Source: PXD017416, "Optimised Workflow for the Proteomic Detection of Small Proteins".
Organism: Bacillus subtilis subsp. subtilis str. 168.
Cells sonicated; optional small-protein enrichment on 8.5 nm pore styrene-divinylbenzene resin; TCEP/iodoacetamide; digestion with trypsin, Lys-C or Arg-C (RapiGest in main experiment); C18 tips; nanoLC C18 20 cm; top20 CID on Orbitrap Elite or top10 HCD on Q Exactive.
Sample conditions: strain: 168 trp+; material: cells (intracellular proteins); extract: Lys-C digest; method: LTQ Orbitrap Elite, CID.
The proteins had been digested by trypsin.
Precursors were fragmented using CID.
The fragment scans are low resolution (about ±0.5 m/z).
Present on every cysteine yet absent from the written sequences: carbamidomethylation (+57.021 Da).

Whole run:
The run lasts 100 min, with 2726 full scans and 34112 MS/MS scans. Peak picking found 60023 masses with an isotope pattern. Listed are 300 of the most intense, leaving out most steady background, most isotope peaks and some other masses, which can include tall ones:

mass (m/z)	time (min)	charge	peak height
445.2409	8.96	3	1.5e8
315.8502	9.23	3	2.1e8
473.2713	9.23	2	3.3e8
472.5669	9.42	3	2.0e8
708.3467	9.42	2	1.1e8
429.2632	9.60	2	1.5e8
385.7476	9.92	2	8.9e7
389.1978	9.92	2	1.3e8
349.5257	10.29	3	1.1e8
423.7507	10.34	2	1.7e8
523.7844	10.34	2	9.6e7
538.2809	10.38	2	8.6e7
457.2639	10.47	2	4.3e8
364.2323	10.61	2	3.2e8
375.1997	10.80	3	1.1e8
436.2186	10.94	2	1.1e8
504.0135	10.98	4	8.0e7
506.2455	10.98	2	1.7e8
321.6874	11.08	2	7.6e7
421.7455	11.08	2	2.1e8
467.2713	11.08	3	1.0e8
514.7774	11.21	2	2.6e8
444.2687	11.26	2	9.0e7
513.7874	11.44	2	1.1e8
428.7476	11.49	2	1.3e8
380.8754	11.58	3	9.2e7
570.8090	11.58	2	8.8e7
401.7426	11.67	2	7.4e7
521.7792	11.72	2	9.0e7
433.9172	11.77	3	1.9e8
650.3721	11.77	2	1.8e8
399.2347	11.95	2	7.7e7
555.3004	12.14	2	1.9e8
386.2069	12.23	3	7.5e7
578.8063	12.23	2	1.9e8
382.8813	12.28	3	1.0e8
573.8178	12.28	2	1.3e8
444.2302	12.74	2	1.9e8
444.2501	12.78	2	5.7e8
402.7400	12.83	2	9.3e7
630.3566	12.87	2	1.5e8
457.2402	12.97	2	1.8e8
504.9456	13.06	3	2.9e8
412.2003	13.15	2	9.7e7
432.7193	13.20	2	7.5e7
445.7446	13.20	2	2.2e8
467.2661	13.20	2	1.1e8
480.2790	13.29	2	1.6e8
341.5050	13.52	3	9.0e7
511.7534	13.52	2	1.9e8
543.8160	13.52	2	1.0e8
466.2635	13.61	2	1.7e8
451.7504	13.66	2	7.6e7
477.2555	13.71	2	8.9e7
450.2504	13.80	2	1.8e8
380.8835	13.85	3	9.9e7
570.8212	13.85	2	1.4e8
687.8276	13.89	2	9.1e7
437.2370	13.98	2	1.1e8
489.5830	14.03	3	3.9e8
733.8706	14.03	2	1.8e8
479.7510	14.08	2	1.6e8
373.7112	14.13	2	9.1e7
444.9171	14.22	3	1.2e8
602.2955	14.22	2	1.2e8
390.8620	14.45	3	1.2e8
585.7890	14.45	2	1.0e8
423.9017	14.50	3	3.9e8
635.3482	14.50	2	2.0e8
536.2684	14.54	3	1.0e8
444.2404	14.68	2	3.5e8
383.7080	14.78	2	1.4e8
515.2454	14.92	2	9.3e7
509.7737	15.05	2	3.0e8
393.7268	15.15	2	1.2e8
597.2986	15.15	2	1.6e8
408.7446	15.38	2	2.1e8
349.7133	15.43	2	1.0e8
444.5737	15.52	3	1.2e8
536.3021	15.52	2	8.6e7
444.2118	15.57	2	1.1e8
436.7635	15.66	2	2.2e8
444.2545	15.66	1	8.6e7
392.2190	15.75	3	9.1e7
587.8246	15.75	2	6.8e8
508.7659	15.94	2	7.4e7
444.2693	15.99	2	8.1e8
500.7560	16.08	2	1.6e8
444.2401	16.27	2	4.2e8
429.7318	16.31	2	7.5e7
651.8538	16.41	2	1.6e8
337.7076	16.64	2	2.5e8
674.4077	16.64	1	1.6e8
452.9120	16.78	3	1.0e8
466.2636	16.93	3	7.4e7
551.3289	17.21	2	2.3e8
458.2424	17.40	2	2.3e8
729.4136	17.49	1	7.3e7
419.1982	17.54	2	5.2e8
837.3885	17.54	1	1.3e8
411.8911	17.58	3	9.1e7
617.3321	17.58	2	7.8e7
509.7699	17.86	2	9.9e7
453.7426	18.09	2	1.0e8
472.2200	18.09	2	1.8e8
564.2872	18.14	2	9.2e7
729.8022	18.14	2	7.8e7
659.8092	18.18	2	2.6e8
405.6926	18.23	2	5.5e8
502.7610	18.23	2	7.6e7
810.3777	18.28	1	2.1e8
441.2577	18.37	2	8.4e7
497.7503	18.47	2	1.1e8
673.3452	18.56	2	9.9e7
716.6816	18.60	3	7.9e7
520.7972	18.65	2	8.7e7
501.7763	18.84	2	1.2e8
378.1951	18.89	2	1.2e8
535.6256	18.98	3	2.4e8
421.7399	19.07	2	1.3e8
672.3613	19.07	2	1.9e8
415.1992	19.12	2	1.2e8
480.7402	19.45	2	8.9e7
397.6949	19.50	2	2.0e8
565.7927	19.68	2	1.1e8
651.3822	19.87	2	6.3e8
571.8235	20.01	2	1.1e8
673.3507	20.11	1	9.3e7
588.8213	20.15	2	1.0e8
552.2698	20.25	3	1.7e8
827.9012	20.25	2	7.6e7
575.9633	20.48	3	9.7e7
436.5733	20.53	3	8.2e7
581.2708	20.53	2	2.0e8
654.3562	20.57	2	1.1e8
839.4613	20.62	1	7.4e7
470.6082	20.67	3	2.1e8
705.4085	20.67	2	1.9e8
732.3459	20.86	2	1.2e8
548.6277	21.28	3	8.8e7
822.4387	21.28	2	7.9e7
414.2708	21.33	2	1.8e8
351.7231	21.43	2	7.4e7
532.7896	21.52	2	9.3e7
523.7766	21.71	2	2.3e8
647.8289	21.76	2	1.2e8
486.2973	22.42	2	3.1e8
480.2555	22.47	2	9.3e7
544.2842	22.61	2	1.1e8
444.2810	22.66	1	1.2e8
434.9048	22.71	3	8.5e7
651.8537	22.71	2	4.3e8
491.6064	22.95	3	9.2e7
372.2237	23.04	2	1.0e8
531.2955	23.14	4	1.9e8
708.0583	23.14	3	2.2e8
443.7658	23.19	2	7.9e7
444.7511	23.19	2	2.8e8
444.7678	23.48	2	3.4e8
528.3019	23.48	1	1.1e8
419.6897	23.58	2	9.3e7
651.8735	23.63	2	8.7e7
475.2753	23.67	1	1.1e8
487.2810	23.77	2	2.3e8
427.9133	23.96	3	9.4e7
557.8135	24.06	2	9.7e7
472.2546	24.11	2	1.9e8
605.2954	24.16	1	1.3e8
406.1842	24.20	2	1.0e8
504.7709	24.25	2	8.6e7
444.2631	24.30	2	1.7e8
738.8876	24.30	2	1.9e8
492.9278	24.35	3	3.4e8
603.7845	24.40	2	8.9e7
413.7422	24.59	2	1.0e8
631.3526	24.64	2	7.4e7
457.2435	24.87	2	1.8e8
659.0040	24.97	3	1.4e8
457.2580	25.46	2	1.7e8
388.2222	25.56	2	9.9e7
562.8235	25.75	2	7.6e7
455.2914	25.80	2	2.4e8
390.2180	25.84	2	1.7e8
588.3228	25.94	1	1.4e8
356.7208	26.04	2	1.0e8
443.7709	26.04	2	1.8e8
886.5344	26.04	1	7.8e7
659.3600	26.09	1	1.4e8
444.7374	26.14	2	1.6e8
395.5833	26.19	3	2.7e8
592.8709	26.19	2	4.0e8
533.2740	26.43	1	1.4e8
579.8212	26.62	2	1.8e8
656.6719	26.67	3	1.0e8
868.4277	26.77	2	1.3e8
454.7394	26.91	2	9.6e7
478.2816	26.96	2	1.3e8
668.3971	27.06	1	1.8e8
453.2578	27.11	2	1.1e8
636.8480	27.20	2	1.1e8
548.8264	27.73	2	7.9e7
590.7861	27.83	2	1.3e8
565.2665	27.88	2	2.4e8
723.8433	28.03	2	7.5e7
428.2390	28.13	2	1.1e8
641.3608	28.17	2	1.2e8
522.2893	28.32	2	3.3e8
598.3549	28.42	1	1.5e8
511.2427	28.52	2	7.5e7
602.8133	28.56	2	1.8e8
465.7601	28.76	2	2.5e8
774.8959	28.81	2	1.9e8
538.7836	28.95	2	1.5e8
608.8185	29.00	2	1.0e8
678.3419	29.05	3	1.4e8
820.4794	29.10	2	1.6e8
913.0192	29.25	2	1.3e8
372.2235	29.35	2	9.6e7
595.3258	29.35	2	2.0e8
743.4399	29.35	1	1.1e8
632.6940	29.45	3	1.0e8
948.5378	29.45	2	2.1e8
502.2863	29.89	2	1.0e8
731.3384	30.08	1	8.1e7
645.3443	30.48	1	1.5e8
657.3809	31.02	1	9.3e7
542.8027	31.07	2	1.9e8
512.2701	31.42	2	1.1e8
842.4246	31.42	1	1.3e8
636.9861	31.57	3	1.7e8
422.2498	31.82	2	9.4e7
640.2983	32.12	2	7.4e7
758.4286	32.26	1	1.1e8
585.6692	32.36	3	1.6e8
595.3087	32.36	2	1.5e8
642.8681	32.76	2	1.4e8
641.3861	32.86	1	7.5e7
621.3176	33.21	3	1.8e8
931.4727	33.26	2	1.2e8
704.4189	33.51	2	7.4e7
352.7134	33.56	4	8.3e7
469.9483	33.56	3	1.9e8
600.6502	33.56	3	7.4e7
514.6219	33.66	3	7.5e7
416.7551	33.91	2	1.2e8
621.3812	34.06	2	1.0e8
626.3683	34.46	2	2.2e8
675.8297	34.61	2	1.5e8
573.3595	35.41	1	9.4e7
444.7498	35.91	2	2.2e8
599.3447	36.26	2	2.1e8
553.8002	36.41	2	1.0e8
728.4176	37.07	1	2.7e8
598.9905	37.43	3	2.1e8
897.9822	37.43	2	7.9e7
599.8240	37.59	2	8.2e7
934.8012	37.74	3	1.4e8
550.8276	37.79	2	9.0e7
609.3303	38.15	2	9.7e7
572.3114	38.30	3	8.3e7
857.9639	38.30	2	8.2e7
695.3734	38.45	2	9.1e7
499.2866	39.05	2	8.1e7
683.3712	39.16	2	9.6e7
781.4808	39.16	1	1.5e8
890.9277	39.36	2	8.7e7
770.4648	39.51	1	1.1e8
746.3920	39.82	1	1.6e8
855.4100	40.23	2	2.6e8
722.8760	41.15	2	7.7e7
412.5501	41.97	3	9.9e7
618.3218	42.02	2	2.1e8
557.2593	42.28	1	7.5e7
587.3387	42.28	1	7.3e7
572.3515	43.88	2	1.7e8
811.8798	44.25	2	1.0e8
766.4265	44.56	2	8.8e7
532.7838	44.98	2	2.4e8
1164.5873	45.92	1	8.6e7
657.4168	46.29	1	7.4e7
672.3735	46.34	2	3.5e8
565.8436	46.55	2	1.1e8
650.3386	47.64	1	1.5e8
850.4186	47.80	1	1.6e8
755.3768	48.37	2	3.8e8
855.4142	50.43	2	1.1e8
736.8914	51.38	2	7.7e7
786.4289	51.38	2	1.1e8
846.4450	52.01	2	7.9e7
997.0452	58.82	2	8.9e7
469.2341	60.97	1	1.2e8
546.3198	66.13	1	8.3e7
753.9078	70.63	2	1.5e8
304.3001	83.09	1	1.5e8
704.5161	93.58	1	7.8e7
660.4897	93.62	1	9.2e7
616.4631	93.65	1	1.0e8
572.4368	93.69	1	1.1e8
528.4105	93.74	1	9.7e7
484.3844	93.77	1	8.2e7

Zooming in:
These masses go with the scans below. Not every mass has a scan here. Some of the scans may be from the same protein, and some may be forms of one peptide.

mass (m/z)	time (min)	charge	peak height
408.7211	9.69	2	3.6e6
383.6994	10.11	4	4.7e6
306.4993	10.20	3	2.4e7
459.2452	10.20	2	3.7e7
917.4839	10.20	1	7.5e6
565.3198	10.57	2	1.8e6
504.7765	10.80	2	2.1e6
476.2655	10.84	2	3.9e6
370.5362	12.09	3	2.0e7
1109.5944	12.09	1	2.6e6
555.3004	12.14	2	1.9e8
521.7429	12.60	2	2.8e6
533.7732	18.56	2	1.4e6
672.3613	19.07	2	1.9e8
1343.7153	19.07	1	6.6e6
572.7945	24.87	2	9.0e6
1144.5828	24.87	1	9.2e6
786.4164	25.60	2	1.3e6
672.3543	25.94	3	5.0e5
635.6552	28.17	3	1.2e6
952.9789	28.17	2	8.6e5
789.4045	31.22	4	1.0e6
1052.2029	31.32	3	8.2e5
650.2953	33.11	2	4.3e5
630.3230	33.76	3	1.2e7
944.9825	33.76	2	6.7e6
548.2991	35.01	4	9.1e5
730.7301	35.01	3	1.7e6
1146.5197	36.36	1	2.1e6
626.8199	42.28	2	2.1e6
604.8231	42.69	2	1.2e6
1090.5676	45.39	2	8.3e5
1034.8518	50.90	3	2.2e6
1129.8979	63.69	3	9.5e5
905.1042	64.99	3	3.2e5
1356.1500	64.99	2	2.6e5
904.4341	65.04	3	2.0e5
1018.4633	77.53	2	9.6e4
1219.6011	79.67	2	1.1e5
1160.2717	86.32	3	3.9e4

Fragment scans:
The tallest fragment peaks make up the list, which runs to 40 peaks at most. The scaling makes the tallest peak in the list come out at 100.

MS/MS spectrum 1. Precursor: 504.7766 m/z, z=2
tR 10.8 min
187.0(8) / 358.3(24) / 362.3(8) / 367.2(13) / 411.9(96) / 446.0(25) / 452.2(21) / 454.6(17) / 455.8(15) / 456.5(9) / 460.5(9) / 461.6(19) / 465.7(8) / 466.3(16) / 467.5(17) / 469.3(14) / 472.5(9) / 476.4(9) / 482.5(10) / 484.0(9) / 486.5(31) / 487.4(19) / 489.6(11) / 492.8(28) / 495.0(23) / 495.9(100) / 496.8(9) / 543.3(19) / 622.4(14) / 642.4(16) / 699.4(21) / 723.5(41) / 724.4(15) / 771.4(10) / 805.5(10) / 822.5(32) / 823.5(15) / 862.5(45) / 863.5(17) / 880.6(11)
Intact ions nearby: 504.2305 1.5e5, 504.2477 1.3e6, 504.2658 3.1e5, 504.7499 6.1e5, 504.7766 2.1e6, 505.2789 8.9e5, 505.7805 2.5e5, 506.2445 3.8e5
Assignments: 495.9 precursor-H2O(2+), 411.9 y7(2+), 862.5 b8, 723.5 y6, 822.5 y7, 699.4 b7, 543.3 b5, 863.5 b8+i, 642.4 b6, 466.3 y4, 823.5 y7+i, 724.4 y6+i, 622.4 y5, 367.2 y3, 805.5 y7-NH3, 476.4 y8(2+), 362.3 y6(2+), 187.0 b2
Plausible peptides:
1) GEVTRVGYK (almost certain)

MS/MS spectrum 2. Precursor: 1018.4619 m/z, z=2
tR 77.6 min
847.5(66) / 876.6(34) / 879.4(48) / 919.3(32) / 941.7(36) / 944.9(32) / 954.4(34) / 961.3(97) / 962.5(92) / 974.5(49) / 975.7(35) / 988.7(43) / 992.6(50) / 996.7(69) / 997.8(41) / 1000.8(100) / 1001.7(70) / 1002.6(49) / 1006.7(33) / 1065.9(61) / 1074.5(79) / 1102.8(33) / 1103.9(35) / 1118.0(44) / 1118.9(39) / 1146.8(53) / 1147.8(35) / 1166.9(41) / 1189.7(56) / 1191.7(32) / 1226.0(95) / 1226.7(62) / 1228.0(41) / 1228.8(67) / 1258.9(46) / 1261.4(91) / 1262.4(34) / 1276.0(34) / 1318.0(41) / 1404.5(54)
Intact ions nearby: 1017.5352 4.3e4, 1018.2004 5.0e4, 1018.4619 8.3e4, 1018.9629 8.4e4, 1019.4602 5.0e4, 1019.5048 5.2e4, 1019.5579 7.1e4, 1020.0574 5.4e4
Assignments: -
Plausible peptides: no reliable match

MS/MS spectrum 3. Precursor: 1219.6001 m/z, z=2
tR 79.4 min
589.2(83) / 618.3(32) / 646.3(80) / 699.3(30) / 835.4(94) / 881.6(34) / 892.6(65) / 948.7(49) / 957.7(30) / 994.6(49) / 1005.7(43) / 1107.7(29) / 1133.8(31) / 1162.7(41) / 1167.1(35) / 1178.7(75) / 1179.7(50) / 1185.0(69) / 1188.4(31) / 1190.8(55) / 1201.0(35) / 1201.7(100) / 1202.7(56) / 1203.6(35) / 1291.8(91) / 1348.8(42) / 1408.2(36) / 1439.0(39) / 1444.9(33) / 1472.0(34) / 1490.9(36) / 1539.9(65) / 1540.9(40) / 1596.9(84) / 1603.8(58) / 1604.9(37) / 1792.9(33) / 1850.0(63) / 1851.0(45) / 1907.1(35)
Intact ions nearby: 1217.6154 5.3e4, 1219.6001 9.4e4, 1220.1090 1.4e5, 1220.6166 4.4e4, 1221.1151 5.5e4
Assignments: -
Plausible peptides: unassigned

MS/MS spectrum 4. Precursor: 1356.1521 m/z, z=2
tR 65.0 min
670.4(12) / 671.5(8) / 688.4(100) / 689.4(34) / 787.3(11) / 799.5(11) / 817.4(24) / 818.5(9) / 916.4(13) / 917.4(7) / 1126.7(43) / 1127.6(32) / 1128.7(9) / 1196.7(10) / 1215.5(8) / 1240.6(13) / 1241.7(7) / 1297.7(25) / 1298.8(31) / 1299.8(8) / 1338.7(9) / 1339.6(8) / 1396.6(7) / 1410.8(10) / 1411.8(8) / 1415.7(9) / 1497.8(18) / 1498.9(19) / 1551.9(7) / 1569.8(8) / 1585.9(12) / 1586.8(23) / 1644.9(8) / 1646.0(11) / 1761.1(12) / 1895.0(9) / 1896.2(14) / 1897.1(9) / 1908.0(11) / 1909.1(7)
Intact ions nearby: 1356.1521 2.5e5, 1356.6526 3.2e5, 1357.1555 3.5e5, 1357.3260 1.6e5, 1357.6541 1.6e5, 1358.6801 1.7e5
Assignments: 688.4 y6, 1126.7 y10, 689.4 y6+i, 1127.6 y10+i, 1297.7 y12, 817.4 y7, 1498.9 y14+i, 1497.8 y14, 916.4 y8, 1240.6 y11, 670.4 y6-H2O, 799.5 y7-H2O, 787.3 b7-H2O, 1410.8 y13, 1196.7 b10-H2O, 1895.0 b17, 818.5 y7+i, 1411.8 y13+i, 1644.9 y15, 1396.6 b12-H2O, 917.4 y8+i, 1241.7 y11+i
Plausible peptides:
1) EFGEDQVFDFSLGNPIVEPPEAFK (highly likely)

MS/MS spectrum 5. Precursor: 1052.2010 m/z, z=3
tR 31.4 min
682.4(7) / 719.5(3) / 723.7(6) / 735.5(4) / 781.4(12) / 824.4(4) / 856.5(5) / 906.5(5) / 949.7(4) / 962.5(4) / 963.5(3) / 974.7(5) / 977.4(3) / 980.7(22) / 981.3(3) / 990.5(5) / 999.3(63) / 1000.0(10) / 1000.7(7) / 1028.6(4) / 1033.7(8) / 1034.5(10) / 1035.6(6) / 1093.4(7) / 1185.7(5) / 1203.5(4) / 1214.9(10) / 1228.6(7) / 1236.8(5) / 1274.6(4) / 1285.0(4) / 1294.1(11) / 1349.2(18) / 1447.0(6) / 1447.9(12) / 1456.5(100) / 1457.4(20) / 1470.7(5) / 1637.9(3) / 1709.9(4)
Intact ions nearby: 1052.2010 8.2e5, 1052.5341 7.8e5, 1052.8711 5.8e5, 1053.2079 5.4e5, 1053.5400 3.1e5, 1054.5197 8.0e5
Assignments: 1456.5 b28(2+), 781.4 y7-H2O, 1294.1 b25(2+), 1214.9 y23(2+), 1000.7 y9, 1093.4 y21-H2O(2+), 1228.6 b24(2+), 682.4 y6-H2O, 1447.0 y13, 1236.8 y11, 1470.7 y28(2+), 1028.6 b20(2+), 1637.9 b16
Plausible peptides:
1) SKPTQANPQGGISNQEAPIHVSNVMPLDPK (highly likely)

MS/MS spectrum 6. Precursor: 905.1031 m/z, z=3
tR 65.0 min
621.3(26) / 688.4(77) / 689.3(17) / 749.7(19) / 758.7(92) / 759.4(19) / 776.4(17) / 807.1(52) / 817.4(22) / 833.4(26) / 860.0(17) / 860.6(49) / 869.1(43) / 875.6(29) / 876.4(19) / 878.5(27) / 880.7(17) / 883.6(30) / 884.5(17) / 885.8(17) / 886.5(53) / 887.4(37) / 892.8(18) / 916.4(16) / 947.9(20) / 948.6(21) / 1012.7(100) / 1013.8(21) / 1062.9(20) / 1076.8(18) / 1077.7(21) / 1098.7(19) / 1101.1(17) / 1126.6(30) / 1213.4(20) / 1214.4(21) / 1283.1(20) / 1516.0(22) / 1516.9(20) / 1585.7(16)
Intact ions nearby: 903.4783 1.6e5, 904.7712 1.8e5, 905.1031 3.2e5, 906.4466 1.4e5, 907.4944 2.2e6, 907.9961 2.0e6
Assignments: 1012.7 b18(2+), 688.4 y6, 1126.6 y10, 817.4 y7, 1214.4 b10, 947.9 b17(2+), 749.7 y14(2+), 880.7 y16(2+), 689.3 y6+i, 916.4 y8, 1585.7 b14
Plausible peptides:
1) EFGEDQVFDFSLGNPIVEPPEAFK via the M+2 peak (highly likely)

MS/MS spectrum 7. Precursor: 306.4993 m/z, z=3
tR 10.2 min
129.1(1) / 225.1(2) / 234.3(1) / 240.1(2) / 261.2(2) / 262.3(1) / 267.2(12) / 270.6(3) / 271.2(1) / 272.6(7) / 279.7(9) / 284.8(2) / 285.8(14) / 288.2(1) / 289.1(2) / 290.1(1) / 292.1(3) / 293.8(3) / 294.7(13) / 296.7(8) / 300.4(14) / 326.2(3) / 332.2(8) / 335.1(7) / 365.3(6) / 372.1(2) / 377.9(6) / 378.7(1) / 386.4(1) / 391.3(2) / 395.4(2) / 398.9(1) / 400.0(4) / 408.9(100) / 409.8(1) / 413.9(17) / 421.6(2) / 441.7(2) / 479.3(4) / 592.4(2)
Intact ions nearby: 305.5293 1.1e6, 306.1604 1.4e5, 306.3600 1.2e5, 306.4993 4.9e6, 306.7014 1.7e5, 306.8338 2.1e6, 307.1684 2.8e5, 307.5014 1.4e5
Assignments: 408.9 y7(2+), 300.4 precursor-H2O(3+), 267.2 y7-H2O(3+) or y7-NH3(3+), 332.2 y3, 296.7 y5(2+), 365.3 y6(2+), 479.3 y4, 293.8 b5(2+), 326.2 b3, 261.2 y2, 592.4 y5, 240.1 y4(2+)
Plausible peptides:
1) TSHLFANK (almost certain)

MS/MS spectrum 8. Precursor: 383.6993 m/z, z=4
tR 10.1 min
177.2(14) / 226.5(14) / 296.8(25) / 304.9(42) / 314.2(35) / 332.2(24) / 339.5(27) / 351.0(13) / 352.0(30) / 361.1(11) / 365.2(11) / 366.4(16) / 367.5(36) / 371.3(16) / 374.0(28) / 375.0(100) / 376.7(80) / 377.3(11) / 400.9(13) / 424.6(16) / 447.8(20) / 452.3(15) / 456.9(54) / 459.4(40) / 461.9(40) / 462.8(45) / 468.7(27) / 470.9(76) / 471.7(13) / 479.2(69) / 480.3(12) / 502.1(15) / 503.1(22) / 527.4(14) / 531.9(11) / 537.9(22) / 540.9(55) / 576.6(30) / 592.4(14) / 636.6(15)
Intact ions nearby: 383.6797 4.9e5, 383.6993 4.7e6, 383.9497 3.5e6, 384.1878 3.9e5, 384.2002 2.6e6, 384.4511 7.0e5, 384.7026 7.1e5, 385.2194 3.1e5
Relative to scan 7, this peptide measures about 614.29 Da heavier. The peaks in common include scan 7's y3, y4, y5, y5(2+) and y6(2+).
Assignments: 470.9 b8(2+), 479.2 y4, 540.9 y9(2+), 462.8 b12(3+), 459.4 y8(2+) or y12(3+), 314.2 y3-H2O or b8(3+), 352.0 b9(3+), 576.6 y10(2+), 296.8 y5(2+), 332.2 y3, 452.3 b4, 527.4 b9(2+), 592.4 y5, 480.3 y4+i, 365.2 y6(2+), 361.1 y9(3+)
Plausible peptides:
1) RSHAYTSHLFANK (almost certain)

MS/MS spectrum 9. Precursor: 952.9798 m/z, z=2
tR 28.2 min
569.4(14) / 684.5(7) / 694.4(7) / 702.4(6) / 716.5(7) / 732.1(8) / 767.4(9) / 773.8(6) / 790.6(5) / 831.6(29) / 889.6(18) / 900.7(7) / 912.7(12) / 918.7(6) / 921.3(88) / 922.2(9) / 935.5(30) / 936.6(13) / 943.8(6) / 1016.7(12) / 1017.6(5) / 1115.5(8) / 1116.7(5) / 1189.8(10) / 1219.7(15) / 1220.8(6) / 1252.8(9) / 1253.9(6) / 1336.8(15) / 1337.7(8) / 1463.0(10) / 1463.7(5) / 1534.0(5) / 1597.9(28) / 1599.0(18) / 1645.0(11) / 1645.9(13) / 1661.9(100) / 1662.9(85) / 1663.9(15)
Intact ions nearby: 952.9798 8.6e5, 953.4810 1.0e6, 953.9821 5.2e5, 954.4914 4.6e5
Assignments: 1661.9 b15, 831.6 b15(2+), 889.6 b8, 1336.8 b12, 569.4 y5, 1645.9 y15-NH3, 1016.7 y9, 1645.0 y15-H2O or b15-NH3, 1463.0 y13, 1189.8 b11, 1252.8 y11, 767.4 y14(2+), 1115.5 y10, 732.1 y13(2+), 1337.7 b12+i, 716.5 y6, 1253.9 y11+i, 790.6 b7, 1534.0 y14, 1017.6 y9+i
Plausible peptides:
1) NQEAPIHVSNVM(ox)PLDPK (almost certain)

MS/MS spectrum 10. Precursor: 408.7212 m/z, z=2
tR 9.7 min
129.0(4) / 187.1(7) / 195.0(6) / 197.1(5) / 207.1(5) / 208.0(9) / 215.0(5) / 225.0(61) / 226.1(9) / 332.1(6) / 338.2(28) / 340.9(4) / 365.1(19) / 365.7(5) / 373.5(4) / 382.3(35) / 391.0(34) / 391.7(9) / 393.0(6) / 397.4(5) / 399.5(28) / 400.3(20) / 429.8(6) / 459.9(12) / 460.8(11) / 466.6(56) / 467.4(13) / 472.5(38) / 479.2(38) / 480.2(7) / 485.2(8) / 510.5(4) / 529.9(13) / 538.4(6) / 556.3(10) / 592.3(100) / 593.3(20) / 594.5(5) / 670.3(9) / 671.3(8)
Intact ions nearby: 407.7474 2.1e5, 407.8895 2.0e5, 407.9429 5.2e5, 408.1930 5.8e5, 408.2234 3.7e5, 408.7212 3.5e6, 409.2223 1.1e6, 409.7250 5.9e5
Compared with scan 7, this peptide measures about 101.05 Da lighter. Shared peaks include that scan's y3, y4 and y5. Moved by the same mass: that scan's b3 to 225.0 (b2 here).
Assignments: 592.3 y5, 225.0 b2, 479.2 y4, 399.5 precursor-H2O(2+), 338.2 b3, 593.3 y5+i, 556.3 b5, 670.3 b6, 208.0 b2-NH3, 485.2 b4, 480.2 y4+i, 538.4 b5-H2O, 332.1 y3, 197.1 a2, 207.1 b2-H2O, 129.0 y1-H2O
Plausible peptides:
1) SHLFANK (almost certain)

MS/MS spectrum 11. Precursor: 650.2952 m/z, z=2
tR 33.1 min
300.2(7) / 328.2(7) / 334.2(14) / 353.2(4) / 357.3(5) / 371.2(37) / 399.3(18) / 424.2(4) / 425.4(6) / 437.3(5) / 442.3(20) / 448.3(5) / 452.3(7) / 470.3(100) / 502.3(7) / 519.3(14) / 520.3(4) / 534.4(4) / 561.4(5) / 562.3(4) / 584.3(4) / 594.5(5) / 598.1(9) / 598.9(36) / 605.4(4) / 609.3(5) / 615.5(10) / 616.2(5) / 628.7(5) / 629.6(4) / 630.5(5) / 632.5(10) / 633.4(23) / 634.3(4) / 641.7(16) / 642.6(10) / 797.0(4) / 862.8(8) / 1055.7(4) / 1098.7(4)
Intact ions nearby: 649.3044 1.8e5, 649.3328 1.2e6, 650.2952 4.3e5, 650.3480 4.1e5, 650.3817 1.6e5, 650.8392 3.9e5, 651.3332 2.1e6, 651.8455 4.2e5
Assignments: -
Plausible peptides: unidentified

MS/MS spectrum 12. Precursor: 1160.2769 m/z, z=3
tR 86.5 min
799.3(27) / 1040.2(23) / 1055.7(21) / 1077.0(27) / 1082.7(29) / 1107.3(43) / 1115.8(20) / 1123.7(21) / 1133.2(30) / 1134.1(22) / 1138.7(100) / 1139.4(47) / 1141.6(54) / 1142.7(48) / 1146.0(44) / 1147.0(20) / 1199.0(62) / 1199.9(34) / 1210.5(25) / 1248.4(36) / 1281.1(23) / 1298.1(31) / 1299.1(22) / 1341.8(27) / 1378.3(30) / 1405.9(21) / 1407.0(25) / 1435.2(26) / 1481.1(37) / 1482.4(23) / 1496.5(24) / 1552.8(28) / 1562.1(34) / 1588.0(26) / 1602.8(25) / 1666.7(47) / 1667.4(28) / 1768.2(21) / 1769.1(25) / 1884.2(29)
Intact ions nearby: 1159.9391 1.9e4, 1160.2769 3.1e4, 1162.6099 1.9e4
Assignments: 1199.0 b22(2+) or y22(2+), 1141.6 b21(2+), 1666.7 b31(2+), 1481.1 y27(2+), 1248.4 b23(2+), 1298.1 b24(2+), 1082.7 b10 or y10, 1769.1 b17+i, 1768.2 b17, 1405.9 b26(2+)
Plausible peptides:
1) VGITFTPLRPSGTVIIDDERLDVVSEGSFTEK via the M+1 peak (less likely)
2) VGITFTPLRPSGTVIIDDER(cit)LDVVSEGSFTEK (less likely)
The 1 Da shift has two readings: isotope or deamidation.

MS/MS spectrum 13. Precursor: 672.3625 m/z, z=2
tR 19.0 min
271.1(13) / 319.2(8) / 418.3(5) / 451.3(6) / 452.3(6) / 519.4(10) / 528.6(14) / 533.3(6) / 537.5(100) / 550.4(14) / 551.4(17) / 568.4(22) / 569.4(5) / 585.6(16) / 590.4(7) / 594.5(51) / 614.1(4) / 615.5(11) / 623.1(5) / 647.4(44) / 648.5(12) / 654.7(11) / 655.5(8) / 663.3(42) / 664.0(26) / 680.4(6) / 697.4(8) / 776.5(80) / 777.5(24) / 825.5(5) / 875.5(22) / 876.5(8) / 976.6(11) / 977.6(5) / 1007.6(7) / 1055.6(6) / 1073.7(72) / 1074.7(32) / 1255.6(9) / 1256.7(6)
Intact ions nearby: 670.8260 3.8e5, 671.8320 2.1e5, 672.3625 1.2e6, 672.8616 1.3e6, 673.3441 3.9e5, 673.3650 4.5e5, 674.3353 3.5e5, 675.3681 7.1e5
Assignments: 537.5 y11(2+), 776.5 y8, 1073.7 y11, 594.5 y12(2+), 647.4 y7, 663.3 precursor-H2O(2+), 1074.7 y11+i, 777.5 y8+i, 568.4 b6, 875.5 y9, 551.4 b6-NH3, 585.6 y12-H2O(2+), 528.6 y11-H2O(2+), 550.4 b6-H2O, 271.1 b3, 648.5 y7+i, 976.6 y10, 519.4 y5, 876.5 y9+i, 319.2 y3, 697.4 b7, 590.4 y6, 1007.6 b11-H2O, 452.3 b5-NH3, 680.4 b7-NH3, 451.3 b5-H2O, 1055.6 y11-H2O, 825.5 b9, 623.1 y13(2+), 418.3 y4, 977.6 y10+i, 569.4 b6+i, 614.1 y13-H2O(2+)
Plausible peptides:
1) VGNPTVEGATVTAK (almost certain)

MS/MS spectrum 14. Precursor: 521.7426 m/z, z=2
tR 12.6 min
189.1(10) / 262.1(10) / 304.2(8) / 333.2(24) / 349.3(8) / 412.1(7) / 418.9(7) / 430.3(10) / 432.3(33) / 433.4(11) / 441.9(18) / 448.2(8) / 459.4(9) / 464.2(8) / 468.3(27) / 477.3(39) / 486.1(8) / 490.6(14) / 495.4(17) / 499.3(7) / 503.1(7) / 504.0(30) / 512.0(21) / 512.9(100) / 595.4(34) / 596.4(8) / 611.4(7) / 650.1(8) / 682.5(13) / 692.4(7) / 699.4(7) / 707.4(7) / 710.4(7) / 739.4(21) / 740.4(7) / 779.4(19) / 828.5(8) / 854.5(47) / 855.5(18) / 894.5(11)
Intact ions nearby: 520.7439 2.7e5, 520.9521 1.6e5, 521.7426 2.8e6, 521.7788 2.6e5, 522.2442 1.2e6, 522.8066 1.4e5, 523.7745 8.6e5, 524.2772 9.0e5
Assignments: 512.9 precursor-H2O(2+), 854.5 y8, 477.3 b9(2+), 595.4 y5, 432.3 y4, 333.2 y3, 739.4 y7, 779.4 b8-H2O, 855.5 y8+i, 682.5 y6, 433.4 y4+i, 430.3 b5-H2O, 189.1 b2, 448.2 b5, 596.4 y5+i, 304.2 b3, 611.4 b6, 740.4 y7+i, 710.4 b7, 692.4 b7-H2O
Plausible peptides:
1) TSDGSYVSRA (almost certain)

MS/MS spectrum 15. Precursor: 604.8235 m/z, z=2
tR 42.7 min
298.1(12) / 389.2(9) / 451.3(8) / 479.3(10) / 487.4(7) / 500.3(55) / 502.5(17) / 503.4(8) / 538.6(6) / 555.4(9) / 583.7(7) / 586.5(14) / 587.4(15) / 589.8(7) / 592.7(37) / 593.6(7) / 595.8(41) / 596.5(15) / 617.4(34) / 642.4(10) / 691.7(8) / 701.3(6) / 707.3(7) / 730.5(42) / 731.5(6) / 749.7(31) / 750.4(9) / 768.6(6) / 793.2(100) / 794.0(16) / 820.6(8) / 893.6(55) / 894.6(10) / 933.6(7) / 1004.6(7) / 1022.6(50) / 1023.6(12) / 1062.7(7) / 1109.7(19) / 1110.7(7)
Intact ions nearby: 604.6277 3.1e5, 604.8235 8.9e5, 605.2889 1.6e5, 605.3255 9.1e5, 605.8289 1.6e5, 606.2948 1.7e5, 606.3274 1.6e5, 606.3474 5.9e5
Assignments: 893.6 y7, 1022.6 y8, 730.5 y6, 595.8 precursor-H2O(2+), 617.4 y5, 1109.7 y9, 502.5 y4, 298.1 b3-H2O, 1023.6 y8+i, 894.6 y7+i, 479.3 b4, 555.4 y9(2+), 389.2 y3, 820.6 b7, 451.3 a4, 1062.7 b9, 933.6 b8, 707.3 b6, 1110.7 y9+i, 1004.6 y8-H2O, 731.5 y6+i
Plausible peptides:
1) VSEYLDLLEK (almost certain)

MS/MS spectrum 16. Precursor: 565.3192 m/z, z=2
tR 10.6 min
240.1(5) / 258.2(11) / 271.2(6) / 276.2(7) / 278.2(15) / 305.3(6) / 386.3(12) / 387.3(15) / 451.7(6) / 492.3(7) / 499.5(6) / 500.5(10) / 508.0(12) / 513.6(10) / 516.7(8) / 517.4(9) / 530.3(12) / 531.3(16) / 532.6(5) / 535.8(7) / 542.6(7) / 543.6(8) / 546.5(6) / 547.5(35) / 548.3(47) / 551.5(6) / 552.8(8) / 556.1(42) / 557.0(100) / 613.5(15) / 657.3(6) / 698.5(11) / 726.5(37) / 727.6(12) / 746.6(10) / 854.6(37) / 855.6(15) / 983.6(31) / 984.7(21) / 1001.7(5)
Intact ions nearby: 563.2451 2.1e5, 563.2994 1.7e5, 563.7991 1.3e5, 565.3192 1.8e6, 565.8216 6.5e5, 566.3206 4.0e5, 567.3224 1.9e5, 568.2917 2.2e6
Assignments: 556.1 precursor-H2O(2+), 854.6 b8, 726.5 b7, 983.6 b9, 984.7 b9+i, 387.3 y3-NH3, 855.6 b8+i, 613.5 b6, 386.3 y3-H2O, 727.6 b7+i, 258.2 y2-H2O, 698.5 a7, 746.6 y7, 517.4 y4, 542.6 b5, 276.2 y2
Plausible peptides:
1) NLRTGAIQEK (almost certain)

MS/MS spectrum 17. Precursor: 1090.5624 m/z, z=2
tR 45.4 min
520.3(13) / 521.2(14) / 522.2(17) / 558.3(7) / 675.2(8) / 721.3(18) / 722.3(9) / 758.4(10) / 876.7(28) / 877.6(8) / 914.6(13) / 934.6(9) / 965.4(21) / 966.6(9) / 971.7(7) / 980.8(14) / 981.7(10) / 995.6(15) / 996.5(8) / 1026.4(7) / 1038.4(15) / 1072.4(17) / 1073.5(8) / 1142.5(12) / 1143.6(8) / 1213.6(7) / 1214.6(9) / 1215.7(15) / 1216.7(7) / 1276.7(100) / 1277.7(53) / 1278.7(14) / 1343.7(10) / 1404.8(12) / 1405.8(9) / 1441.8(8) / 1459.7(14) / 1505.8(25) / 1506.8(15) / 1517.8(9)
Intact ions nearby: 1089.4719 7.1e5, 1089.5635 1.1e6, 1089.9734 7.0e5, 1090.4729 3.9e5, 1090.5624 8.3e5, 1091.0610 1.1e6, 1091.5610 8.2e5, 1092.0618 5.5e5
Assignments: 1276.7 y12, 1277.7 y12+i, 876.7 y16(2+), 1505.8 y14, 965.4 y9, 1215.7 b11, 1506.8 y14+i, 1459.7 b13, 1404.8 y13, 758.4 b7-H2O, 1405.8 y13+i, 966.6 y9+i, 675.2 b6, 1026.4 y19(2+), 1216.7 b11+i, 558.3 b5-H2O
Plausible peptides:
1) EIADFVTKPVDEDGIAYAVK (highly likely)

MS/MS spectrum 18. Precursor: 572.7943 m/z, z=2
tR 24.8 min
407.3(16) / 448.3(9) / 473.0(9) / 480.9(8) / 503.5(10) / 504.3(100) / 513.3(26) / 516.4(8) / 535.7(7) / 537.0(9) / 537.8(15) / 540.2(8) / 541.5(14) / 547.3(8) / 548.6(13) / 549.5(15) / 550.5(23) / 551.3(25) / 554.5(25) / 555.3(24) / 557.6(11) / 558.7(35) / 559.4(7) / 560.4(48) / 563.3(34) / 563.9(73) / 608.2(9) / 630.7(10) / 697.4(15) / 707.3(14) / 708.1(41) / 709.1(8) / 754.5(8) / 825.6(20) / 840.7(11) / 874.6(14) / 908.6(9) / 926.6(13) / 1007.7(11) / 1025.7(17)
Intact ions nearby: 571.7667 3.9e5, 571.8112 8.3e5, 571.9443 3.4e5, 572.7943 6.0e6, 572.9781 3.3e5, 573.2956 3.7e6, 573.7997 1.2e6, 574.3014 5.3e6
Compared with scan 13, this peptide measures about 199.14 Da lighter. Recurring here: that scan's b7 and b9. Moved by the same mass: that scan's y7 to 448.3 (y5 here), y11 to 874.6 (y9 here).
Assignments: 563.9 precursor-H2O(2+), 551.3 b6-NH3, 550.5 b6-H2O, 825.6 b9, 1025.7 b11, 697.4 b7, 874.6 y9, 926.6 b10, 1007.7 b11-H2O, 908.6 b10-H2O, 448.3 y5, 754.5 b8, 559.4 y6-H2O
Plausible peptides:
1) VGNPTVEGATVT (almost certain)

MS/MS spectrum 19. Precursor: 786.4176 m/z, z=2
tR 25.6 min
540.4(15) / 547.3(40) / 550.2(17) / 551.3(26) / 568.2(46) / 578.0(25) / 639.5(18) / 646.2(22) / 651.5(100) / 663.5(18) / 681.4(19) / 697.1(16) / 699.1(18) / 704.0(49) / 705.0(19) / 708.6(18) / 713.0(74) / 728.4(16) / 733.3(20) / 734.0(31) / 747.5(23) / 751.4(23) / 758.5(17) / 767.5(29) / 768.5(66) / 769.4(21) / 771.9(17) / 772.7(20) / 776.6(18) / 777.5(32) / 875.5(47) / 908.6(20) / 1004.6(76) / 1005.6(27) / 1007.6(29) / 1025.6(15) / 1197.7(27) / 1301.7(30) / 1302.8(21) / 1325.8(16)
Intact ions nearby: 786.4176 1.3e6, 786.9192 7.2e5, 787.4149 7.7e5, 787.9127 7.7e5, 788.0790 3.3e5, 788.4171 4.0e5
Against scan 13, the neutral mass is about 228.11 Da heavier. Recurring here: that scan's b6. Moved by the same mass: scan 13's y3 to 547.3 (y5 here), y4 to 646.2 (y6 here), y5 to 747.5 (y7 here), y7 to 875.5 (y9 here), y8 to 1004.6 (y10 here).
Assignments: 651.5 y13(2+), 1004.6 y10, 713.0 b15(2+), 875.5 y9, 568.2 b6, 547.3 y5, 777.5 precursor-H2O(2+), 1301.7 y13, 1007.6 b11-H2O, 1005.6 y10+i, 1197.7 b13, 551.3 b6-NH3, 747.5 y7, 646.2 y6, 1302.8 y13+i, 663.5 b14(2+), 708.6 y14(2+), 1325.8 b14, 1025.6 b11, 540.4 a6
Plausible peptides:
1) VGNPTVEGATVTAKVE (almost certain)

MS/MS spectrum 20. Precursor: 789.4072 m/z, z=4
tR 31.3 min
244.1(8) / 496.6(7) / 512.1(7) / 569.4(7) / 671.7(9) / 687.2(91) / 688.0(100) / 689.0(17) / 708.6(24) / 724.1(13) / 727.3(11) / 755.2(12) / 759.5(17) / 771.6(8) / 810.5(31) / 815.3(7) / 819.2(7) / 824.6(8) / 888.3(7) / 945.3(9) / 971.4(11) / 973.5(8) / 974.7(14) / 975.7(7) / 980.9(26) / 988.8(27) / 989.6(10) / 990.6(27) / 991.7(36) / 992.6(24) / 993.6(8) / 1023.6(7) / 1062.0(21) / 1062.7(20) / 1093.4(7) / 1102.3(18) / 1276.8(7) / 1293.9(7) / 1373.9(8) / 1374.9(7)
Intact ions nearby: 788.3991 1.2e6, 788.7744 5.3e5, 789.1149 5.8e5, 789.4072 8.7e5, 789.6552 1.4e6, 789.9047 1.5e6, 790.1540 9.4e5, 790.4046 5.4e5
Assignments: 991.7 b10-H2O, 810.5 y23(3+) or b16-H2O(2+), 988.8 y18(2+), 980.9 y28(3+), 992.6 b10-H2O+i, 1102.3 y21(2+), 759.5 y14(2+), 974.7 y28-H2O(3+), 724.1 y13(2+), 755.2 b15(2+), 727.3 b7, 971.4 b28(3+), 945.3 y17(2+), 244.1 y2, 888.3 y16(2+), 569.4 y5, 1293.9 b25(2+)
Plausible peptides:
1) SKPTQANPQGGISNQEAPIHVSNVMPLDPK (highly likely)

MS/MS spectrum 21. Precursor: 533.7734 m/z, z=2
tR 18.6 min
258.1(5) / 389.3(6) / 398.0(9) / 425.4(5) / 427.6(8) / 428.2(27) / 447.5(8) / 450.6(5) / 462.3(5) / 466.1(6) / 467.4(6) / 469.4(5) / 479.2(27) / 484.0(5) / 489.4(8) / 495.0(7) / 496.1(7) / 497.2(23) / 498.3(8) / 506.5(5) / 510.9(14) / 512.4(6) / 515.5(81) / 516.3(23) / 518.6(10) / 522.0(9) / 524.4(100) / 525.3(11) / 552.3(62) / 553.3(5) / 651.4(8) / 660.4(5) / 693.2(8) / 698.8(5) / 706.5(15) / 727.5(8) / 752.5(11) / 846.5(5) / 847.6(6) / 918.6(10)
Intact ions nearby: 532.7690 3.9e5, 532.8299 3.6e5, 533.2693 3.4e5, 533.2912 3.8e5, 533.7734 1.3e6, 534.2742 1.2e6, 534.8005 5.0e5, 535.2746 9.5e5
Assignments: 524.4 precursor-H2O(2+), 515.5 b5, 552.3 y4, 497.2 b5-H2O, 516.3 b5+i, 752.5 y6, 398.0 b4-H2O, 651.4 y5, 389.3 y3, 553.3 y4+i, 469.4 y8(2+), 660.4 b6-H2O
Plausible peptides:
1) EGQTVYIEK (almost certain)

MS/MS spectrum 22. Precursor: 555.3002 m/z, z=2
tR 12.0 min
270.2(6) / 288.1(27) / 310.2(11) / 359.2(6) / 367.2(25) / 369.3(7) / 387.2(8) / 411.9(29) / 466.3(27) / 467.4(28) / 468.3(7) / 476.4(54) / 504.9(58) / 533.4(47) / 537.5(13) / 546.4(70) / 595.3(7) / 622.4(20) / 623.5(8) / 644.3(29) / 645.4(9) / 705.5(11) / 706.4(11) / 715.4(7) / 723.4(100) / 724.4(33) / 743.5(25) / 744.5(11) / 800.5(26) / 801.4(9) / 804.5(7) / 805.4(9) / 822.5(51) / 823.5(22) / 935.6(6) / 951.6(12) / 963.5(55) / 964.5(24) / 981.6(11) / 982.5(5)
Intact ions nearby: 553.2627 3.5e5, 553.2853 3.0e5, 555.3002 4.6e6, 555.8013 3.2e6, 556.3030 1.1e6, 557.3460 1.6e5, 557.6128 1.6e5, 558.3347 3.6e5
Against scan 1, this peptide measures about 101.05 Da heavier. The peaks in common include scan 1's y3, y4, y5, y6, y7, y7(2+) and y8(2+). Moved by the same mass: that scan's b2 to 288.1 (b3 here), b5 to 644.3 (b6 here), b6 to 743.5 (b7 here), b7 to 800.5 (b8 here), b8 to 963.5 (b9 here).
Assignments: 723.4 y6, 546.4 precursor-H2O(2+), 504.9 y9(2+), 963.5 b9, 476.4 y8(2+), 822.5 y7, 724.4 y6+i, 644.3 b6, 411.9 y7(2+), 467.4 y8-H2O(2+), 466.3 y4, 288.1 b3, 800.5 b8, 367.2 y3, 743.5 b7, 964.5 b9+i, 823.5 y7+i, 622.4 y5, 951.6 y8, 706.4 y6-NH3, 705.5 y6-H2O, 310.2 y2, 744.5 b7+i, 645.4 b6+i, 805.4 y7-NH3, 801.4 b8+i, 623.5 y5+i, 387.2 b4, 715.4 a7, 369.3 b4-H2O, 804.5 y7-H2O, 270.2 b3-H2O, 935.6 a9, 359.2 a4
Plausible peptides:
1) TGEVTRVGYK (almost certain)

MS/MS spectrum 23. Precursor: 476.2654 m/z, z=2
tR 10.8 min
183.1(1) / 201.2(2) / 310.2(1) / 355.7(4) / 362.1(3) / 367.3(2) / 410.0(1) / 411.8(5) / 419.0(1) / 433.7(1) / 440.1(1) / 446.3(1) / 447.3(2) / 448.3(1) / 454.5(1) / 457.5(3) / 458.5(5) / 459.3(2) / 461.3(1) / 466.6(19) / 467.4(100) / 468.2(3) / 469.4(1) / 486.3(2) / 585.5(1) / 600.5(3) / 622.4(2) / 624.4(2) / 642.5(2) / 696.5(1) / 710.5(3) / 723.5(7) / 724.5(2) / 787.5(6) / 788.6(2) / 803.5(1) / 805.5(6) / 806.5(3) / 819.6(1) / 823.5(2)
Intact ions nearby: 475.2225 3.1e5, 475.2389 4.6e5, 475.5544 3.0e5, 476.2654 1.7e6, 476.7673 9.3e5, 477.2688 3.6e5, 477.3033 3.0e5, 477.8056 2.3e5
Assignments: 467.4 precursor-H2O(2+), 723.5 y6, 787.5 b7-H2O, 411.8 y7(2+), 724.5 y6+i
Plausible peptides:
1) EVTRVGYK (almost certain)

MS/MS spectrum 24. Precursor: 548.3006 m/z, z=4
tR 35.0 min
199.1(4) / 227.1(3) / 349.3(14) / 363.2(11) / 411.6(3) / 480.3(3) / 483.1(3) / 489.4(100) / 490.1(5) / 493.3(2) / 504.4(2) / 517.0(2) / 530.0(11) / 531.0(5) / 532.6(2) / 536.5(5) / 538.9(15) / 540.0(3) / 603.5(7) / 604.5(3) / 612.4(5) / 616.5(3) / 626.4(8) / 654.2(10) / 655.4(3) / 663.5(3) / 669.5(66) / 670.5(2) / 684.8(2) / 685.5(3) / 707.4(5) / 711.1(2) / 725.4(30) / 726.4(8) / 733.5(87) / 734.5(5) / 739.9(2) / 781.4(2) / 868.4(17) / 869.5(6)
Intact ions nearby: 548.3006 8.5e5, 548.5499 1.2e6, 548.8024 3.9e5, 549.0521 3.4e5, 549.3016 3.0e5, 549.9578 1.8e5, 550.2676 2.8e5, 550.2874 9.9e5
Assignments: 489.4 y12(3+), 733.5 y12(2+), 669.5 y17(3+), 725.4 b7, 363.2 b7(2+), 530.0 y9(2+), 626.4 b6, 603.5 y10(2+), 616.5 b11(2+), 684.8 y11(2+)
Plausible peptides:
1) ALERVGVPYFVSEKPEELK (highly likely)

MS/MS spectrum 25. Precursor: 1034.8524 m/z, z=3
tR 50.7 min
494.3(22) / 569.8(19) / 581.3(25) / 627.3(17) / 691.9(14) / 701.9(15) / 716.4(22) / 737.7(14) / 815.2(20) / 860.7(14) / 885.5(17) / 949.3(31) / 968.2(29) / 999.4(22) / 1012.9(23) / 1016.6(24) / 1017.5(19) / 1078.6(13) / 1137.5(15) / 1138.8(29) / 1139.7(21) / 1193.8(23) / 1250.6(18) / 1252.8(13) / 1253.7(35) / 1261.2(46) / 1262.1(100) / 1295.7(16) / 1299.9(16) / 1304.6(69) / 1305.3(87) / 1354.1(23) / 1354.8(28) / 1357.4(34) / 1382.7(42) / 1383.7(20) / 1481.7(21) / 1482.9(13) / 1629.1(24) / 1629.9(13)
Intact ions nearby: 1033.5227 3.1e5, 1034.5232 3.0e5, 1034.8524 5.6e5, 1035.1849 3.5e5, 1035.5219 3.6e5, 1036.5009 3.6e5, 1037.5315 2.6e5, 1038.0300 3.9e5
Assignments: -
Plausible peptides: no confident match

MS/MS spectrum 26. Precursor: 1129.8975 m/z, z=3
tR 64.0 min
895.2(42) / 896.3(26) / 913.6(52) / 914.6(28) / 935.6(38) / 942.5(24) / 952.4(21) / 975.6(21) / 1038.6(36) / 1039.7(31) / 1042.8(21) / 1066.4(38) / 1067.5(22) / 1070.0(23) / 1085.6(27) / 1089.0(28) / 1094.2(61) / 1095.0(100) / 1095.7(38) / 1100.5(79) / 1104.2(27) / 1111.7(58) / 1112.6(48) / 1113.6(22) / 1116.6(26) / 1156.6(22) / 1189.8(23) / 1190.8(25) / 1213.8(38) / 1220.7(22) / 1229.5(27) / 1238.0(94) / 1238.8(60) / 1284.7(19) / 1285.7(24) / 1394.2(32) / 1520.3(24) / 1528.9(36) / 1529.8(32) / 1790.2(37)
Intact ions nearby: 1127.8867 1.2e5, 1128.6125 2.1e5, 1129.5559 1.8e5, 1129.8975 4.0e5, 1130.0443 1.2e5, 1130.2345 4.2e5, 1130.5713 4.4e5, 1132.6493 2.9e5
Assignments: 1238.0 y23(2+), 913.6 b9, 935.6 y18(2+), 1528.9 y29(2+), 1394.2 y26(2+), 914.6 b9+i, 1229.5 y23-NH3(2+) or y23-H2O(2+), 1189.8 y22(2+), 1156.6 y11, 1042.8 y20(2+)
Plausible peptides:
1) TETGLVVNVPFFVN(deam)EGDTLVVNTSDGSYVSRA (less likely)
2) TETGLVVNVPFFVNEGDTLVVNTSDGSYVSRA via the M+1 peak (less likely)
The 1 Da shift has two readings: isotope or deamidation.

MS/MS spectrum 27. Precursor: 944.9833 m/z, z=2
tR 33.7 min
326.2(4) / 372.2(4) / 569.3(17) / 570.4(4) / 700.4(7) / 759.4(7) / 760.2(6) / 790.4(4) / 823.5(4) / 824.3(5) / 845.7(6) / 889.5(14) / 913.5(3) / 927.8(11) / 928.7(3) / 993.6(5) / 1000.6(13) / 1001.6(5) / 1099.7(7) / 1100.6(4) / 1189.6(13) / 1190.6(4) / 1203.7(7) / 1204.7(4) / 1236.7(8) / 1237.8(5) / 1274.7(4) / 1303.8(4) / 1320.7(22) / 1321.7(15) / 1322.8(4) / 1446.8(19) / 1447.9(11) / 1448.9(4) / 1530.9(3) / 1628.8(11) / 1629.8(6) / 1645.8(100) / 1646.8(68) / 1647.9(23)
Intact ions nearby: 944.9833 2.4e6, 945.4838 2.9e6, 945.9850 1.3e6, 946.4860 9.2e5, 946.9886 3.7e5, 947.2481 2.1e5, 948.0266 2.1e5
Compared with scan 9, the neutral mass is about 15.99 Da lighter. Recurring here: that scan's b7, b8, b11 and y5. Shifted by that mass: scan 9's b12 to 1320.7, b15 to 1645.8, y6 to 700.4, y9 to 1000.6, y10 to 1099.7.
Assignments: 1645.8 b15, 1320.7 b12, 1446.8 y13, 569.3 y5, 1321.7 b12+i, 889.5 b8, 1189.6 b11, 1000.6 y9, 1447.9 y13+i, 1628.8 b15-NH3, 1236.7 y11, 700.4 y6, 1099.7 y10, 759.4 y14(2+), 1001.6 y9+i, 824.3 y15(2+), 1237.8 y11+i, 790.4 b7, 1190.6 b11+i, 372.2 b3, 1100.6 y10+i, 570.4 y5+i, 913.5 y8, 1530.9 b14
Plausible peptides:
1) NQEAPIHVSNVMPLDPK (almost certain)

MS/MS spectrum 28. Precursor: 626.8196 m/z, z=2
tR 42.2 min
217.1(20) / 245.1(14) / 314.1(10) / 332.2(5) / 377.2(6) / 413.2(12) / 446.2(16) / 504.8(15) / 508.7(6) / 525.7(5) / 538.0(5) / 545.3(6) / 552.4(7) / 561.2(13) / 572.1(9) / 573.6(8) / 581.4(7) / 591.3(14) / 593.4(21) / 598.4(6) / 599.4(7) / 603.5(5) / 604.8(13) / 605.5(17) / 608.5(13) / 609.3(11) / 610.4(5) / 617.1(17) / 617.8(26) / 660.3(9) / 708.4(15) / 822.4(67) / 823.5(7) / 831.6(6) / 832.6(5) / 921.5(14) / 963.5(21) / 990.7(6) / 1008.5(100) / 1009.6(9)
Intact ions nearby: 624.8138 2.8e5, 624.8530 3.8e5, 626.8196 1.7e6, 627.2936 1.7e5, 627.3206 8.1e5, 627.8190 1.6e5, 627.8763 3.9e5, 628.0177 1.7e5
Assignments: 1008.5 y9, 822.4 y7, 617.8 precursor-H2O(2+), 963.5 b8, 593.4 y5, 217.1 a2, 446.2 y4, 504.8 y9(2+), 708.4 y6, 921.5 y8, 245.1 b2, 561.2 y10(2+) or b10(2+), 413.2 b4-H2O, 314.1 b3-H2O, 660.3 b6, 1009.6 y9+i, 823.5 y7+i, 545.3 b5, 332.2 b3
Plausible peptides:
1) MISVNDFRTGL (almost certain)

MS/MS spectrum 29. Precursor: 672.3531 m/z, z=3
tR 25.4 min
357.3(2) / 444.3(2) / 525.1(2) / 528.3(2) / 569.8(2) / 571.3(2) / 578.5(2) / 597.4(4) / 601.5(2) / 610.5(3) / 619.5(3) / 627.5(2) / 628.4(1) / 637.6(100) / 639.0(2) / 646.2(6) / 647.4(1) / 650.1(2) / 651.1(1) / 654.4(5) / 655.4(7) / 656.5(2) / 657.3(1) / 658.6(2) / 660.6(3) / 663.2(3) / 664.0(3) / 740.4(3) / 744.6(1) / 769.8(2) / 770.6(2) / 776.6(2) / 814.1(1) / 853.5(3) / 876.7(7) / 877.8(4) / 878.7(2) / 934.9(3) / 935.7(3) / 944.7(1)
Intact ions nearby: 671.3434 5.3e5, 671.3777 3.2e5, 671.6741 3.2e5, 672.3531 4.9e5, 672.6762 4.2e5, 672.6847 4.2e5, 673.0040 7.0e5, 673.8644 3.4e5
Assignments: 740.4 b7, 853.5 b8, 627.5 b6
Plausible peptides:
1) ARNADVLICDTAGRLQNK (highly likely)

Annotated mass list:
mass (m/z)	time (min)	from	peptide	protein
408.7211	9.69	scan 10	SHLFANK	rpmI
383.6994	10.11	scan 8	RSHAYTSHLFANK	rpmI
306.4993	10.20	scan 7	TSHLFANK	rpmI
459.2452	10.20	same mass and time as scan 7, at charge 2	TSHLFANK	rpmI
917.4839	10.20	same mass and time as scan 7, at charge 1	TSHLFANK	rpmI
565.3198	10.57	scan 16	NLRTGAIQEK	efp
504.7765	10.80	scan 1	GEVTRVGYK	rplX
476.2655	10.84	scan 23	EVTRVGYK	rplX
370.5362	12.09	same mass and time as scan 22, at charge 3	TGEVTRVGYK	rplX
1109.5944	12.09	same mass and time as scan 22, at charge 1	TGEVTRVGYK	rplX
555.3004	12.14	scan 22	TGEVTRVGYK	rplX
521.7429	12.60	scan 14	TSDGSYVSRA	efp
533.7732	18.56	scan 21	EGQTVYIEK	rplU
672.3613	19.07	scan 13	VGNPTVEGATVTAK	rplU
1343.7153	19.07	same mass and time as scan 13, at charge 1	VGNPTVEGATVTAK	rplU
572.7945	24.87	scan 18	VGNPTVEGATVT	rplU
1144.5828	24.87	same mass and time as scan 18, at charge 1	VGNPTVEGATVT	rplU
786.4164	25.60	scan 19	VGNPTVEGATVTAKVE	rplU
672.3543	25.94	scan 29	ARNADVLICDTAGRLQNK	ftsY
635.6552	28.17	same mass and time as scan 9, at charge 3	NQEAPIHVSNVM(ox)PLDPK	rplX
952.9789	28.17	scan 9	NQEAPIHVSNVM(ox)PLDPK	rplX
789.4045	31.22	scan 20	SKPTQANPQGGISNQEAPIHVSNVMPLDPK	rplX
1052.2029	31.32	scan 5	SKPTQANPQGGISNQEAPIHVSNVMPLDPK	rplX
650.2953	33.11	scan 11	unlabelled	-
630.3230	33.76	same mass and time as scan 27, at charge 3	NQEAPIHVSNVMPLDPK	rplX
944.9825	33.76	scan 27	NQEAPIHVSNVMPLDPK	rplX
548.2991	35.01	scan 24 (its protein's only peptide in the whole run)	ALERVGVPYFVSEKPEELK	hisH (rests on one peptide)
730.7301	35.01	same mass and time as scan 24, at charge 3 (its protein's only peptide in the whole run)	ALERVGVPYFVSEKPEELK	hisH (rests on one peptide)
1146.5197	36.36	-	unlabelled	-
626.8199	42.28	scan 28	MISVNDFRTGL	efp
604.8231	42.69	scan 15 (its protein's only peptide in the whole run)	VSEYLDLLEK	yezA (rests on one peptide)
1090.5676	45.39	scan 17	EIADFVTKPVDEDGIAYAVK	ykrA
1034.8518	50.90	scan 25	unlabelled	-
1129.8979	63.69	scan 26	TETGLVVNVPFFVN(deam)EGDTLVVNTSDGSYVSRA (only a guess)	efp, if the peptide is right
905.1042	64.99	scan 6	EFGEDQVFDFSLGNPIVEPPEAFK via the M+2 peak	yhdR
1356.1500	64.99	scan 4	EFGEDQVFDFSLGNPIVEPPEAFK	yhdR
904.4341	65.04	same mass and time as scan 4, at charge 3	EFGEDQVFDFSLGNPIVEPPEAFK	yhdR
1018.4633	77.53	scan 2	unlabelled	-
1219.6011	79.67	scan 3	unlabelled	-
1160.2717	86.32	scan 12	VGITFTPLRPSGTVIIDDERLDVVSEGSFTEK via the M+1 peak (only a guess)	nfeD1, if the peptide is right

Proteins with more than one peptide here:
- Scans 1, 5, 9, 20, 22, 23 and 27: 5 peptides of Large ribosomal subunit protein uL24 (rplX, P0CI78). These scans cover residues 45-84 of its 103 residues.
- Scans 7, 8 and 10: 3 peptides of Large ribosomal subunit protein bL35 (rpmI, P55874). These scans cover residues 24-36 of its 66 residues.
- Scans 13, 18, 19 and 21: 4 peptides of Large ribosomal subunit protein bL21 (rplU, P26908). These scans cover residues 16-24 and 48-63 of its 102 residues.
- Scans 14, 16 and 28: 3 peptides of Elongation factor P (efp, P49778). These scans cover residues 1-11, 43-52 and 176-185 of its 185 residues. Scan 26 may belong here too.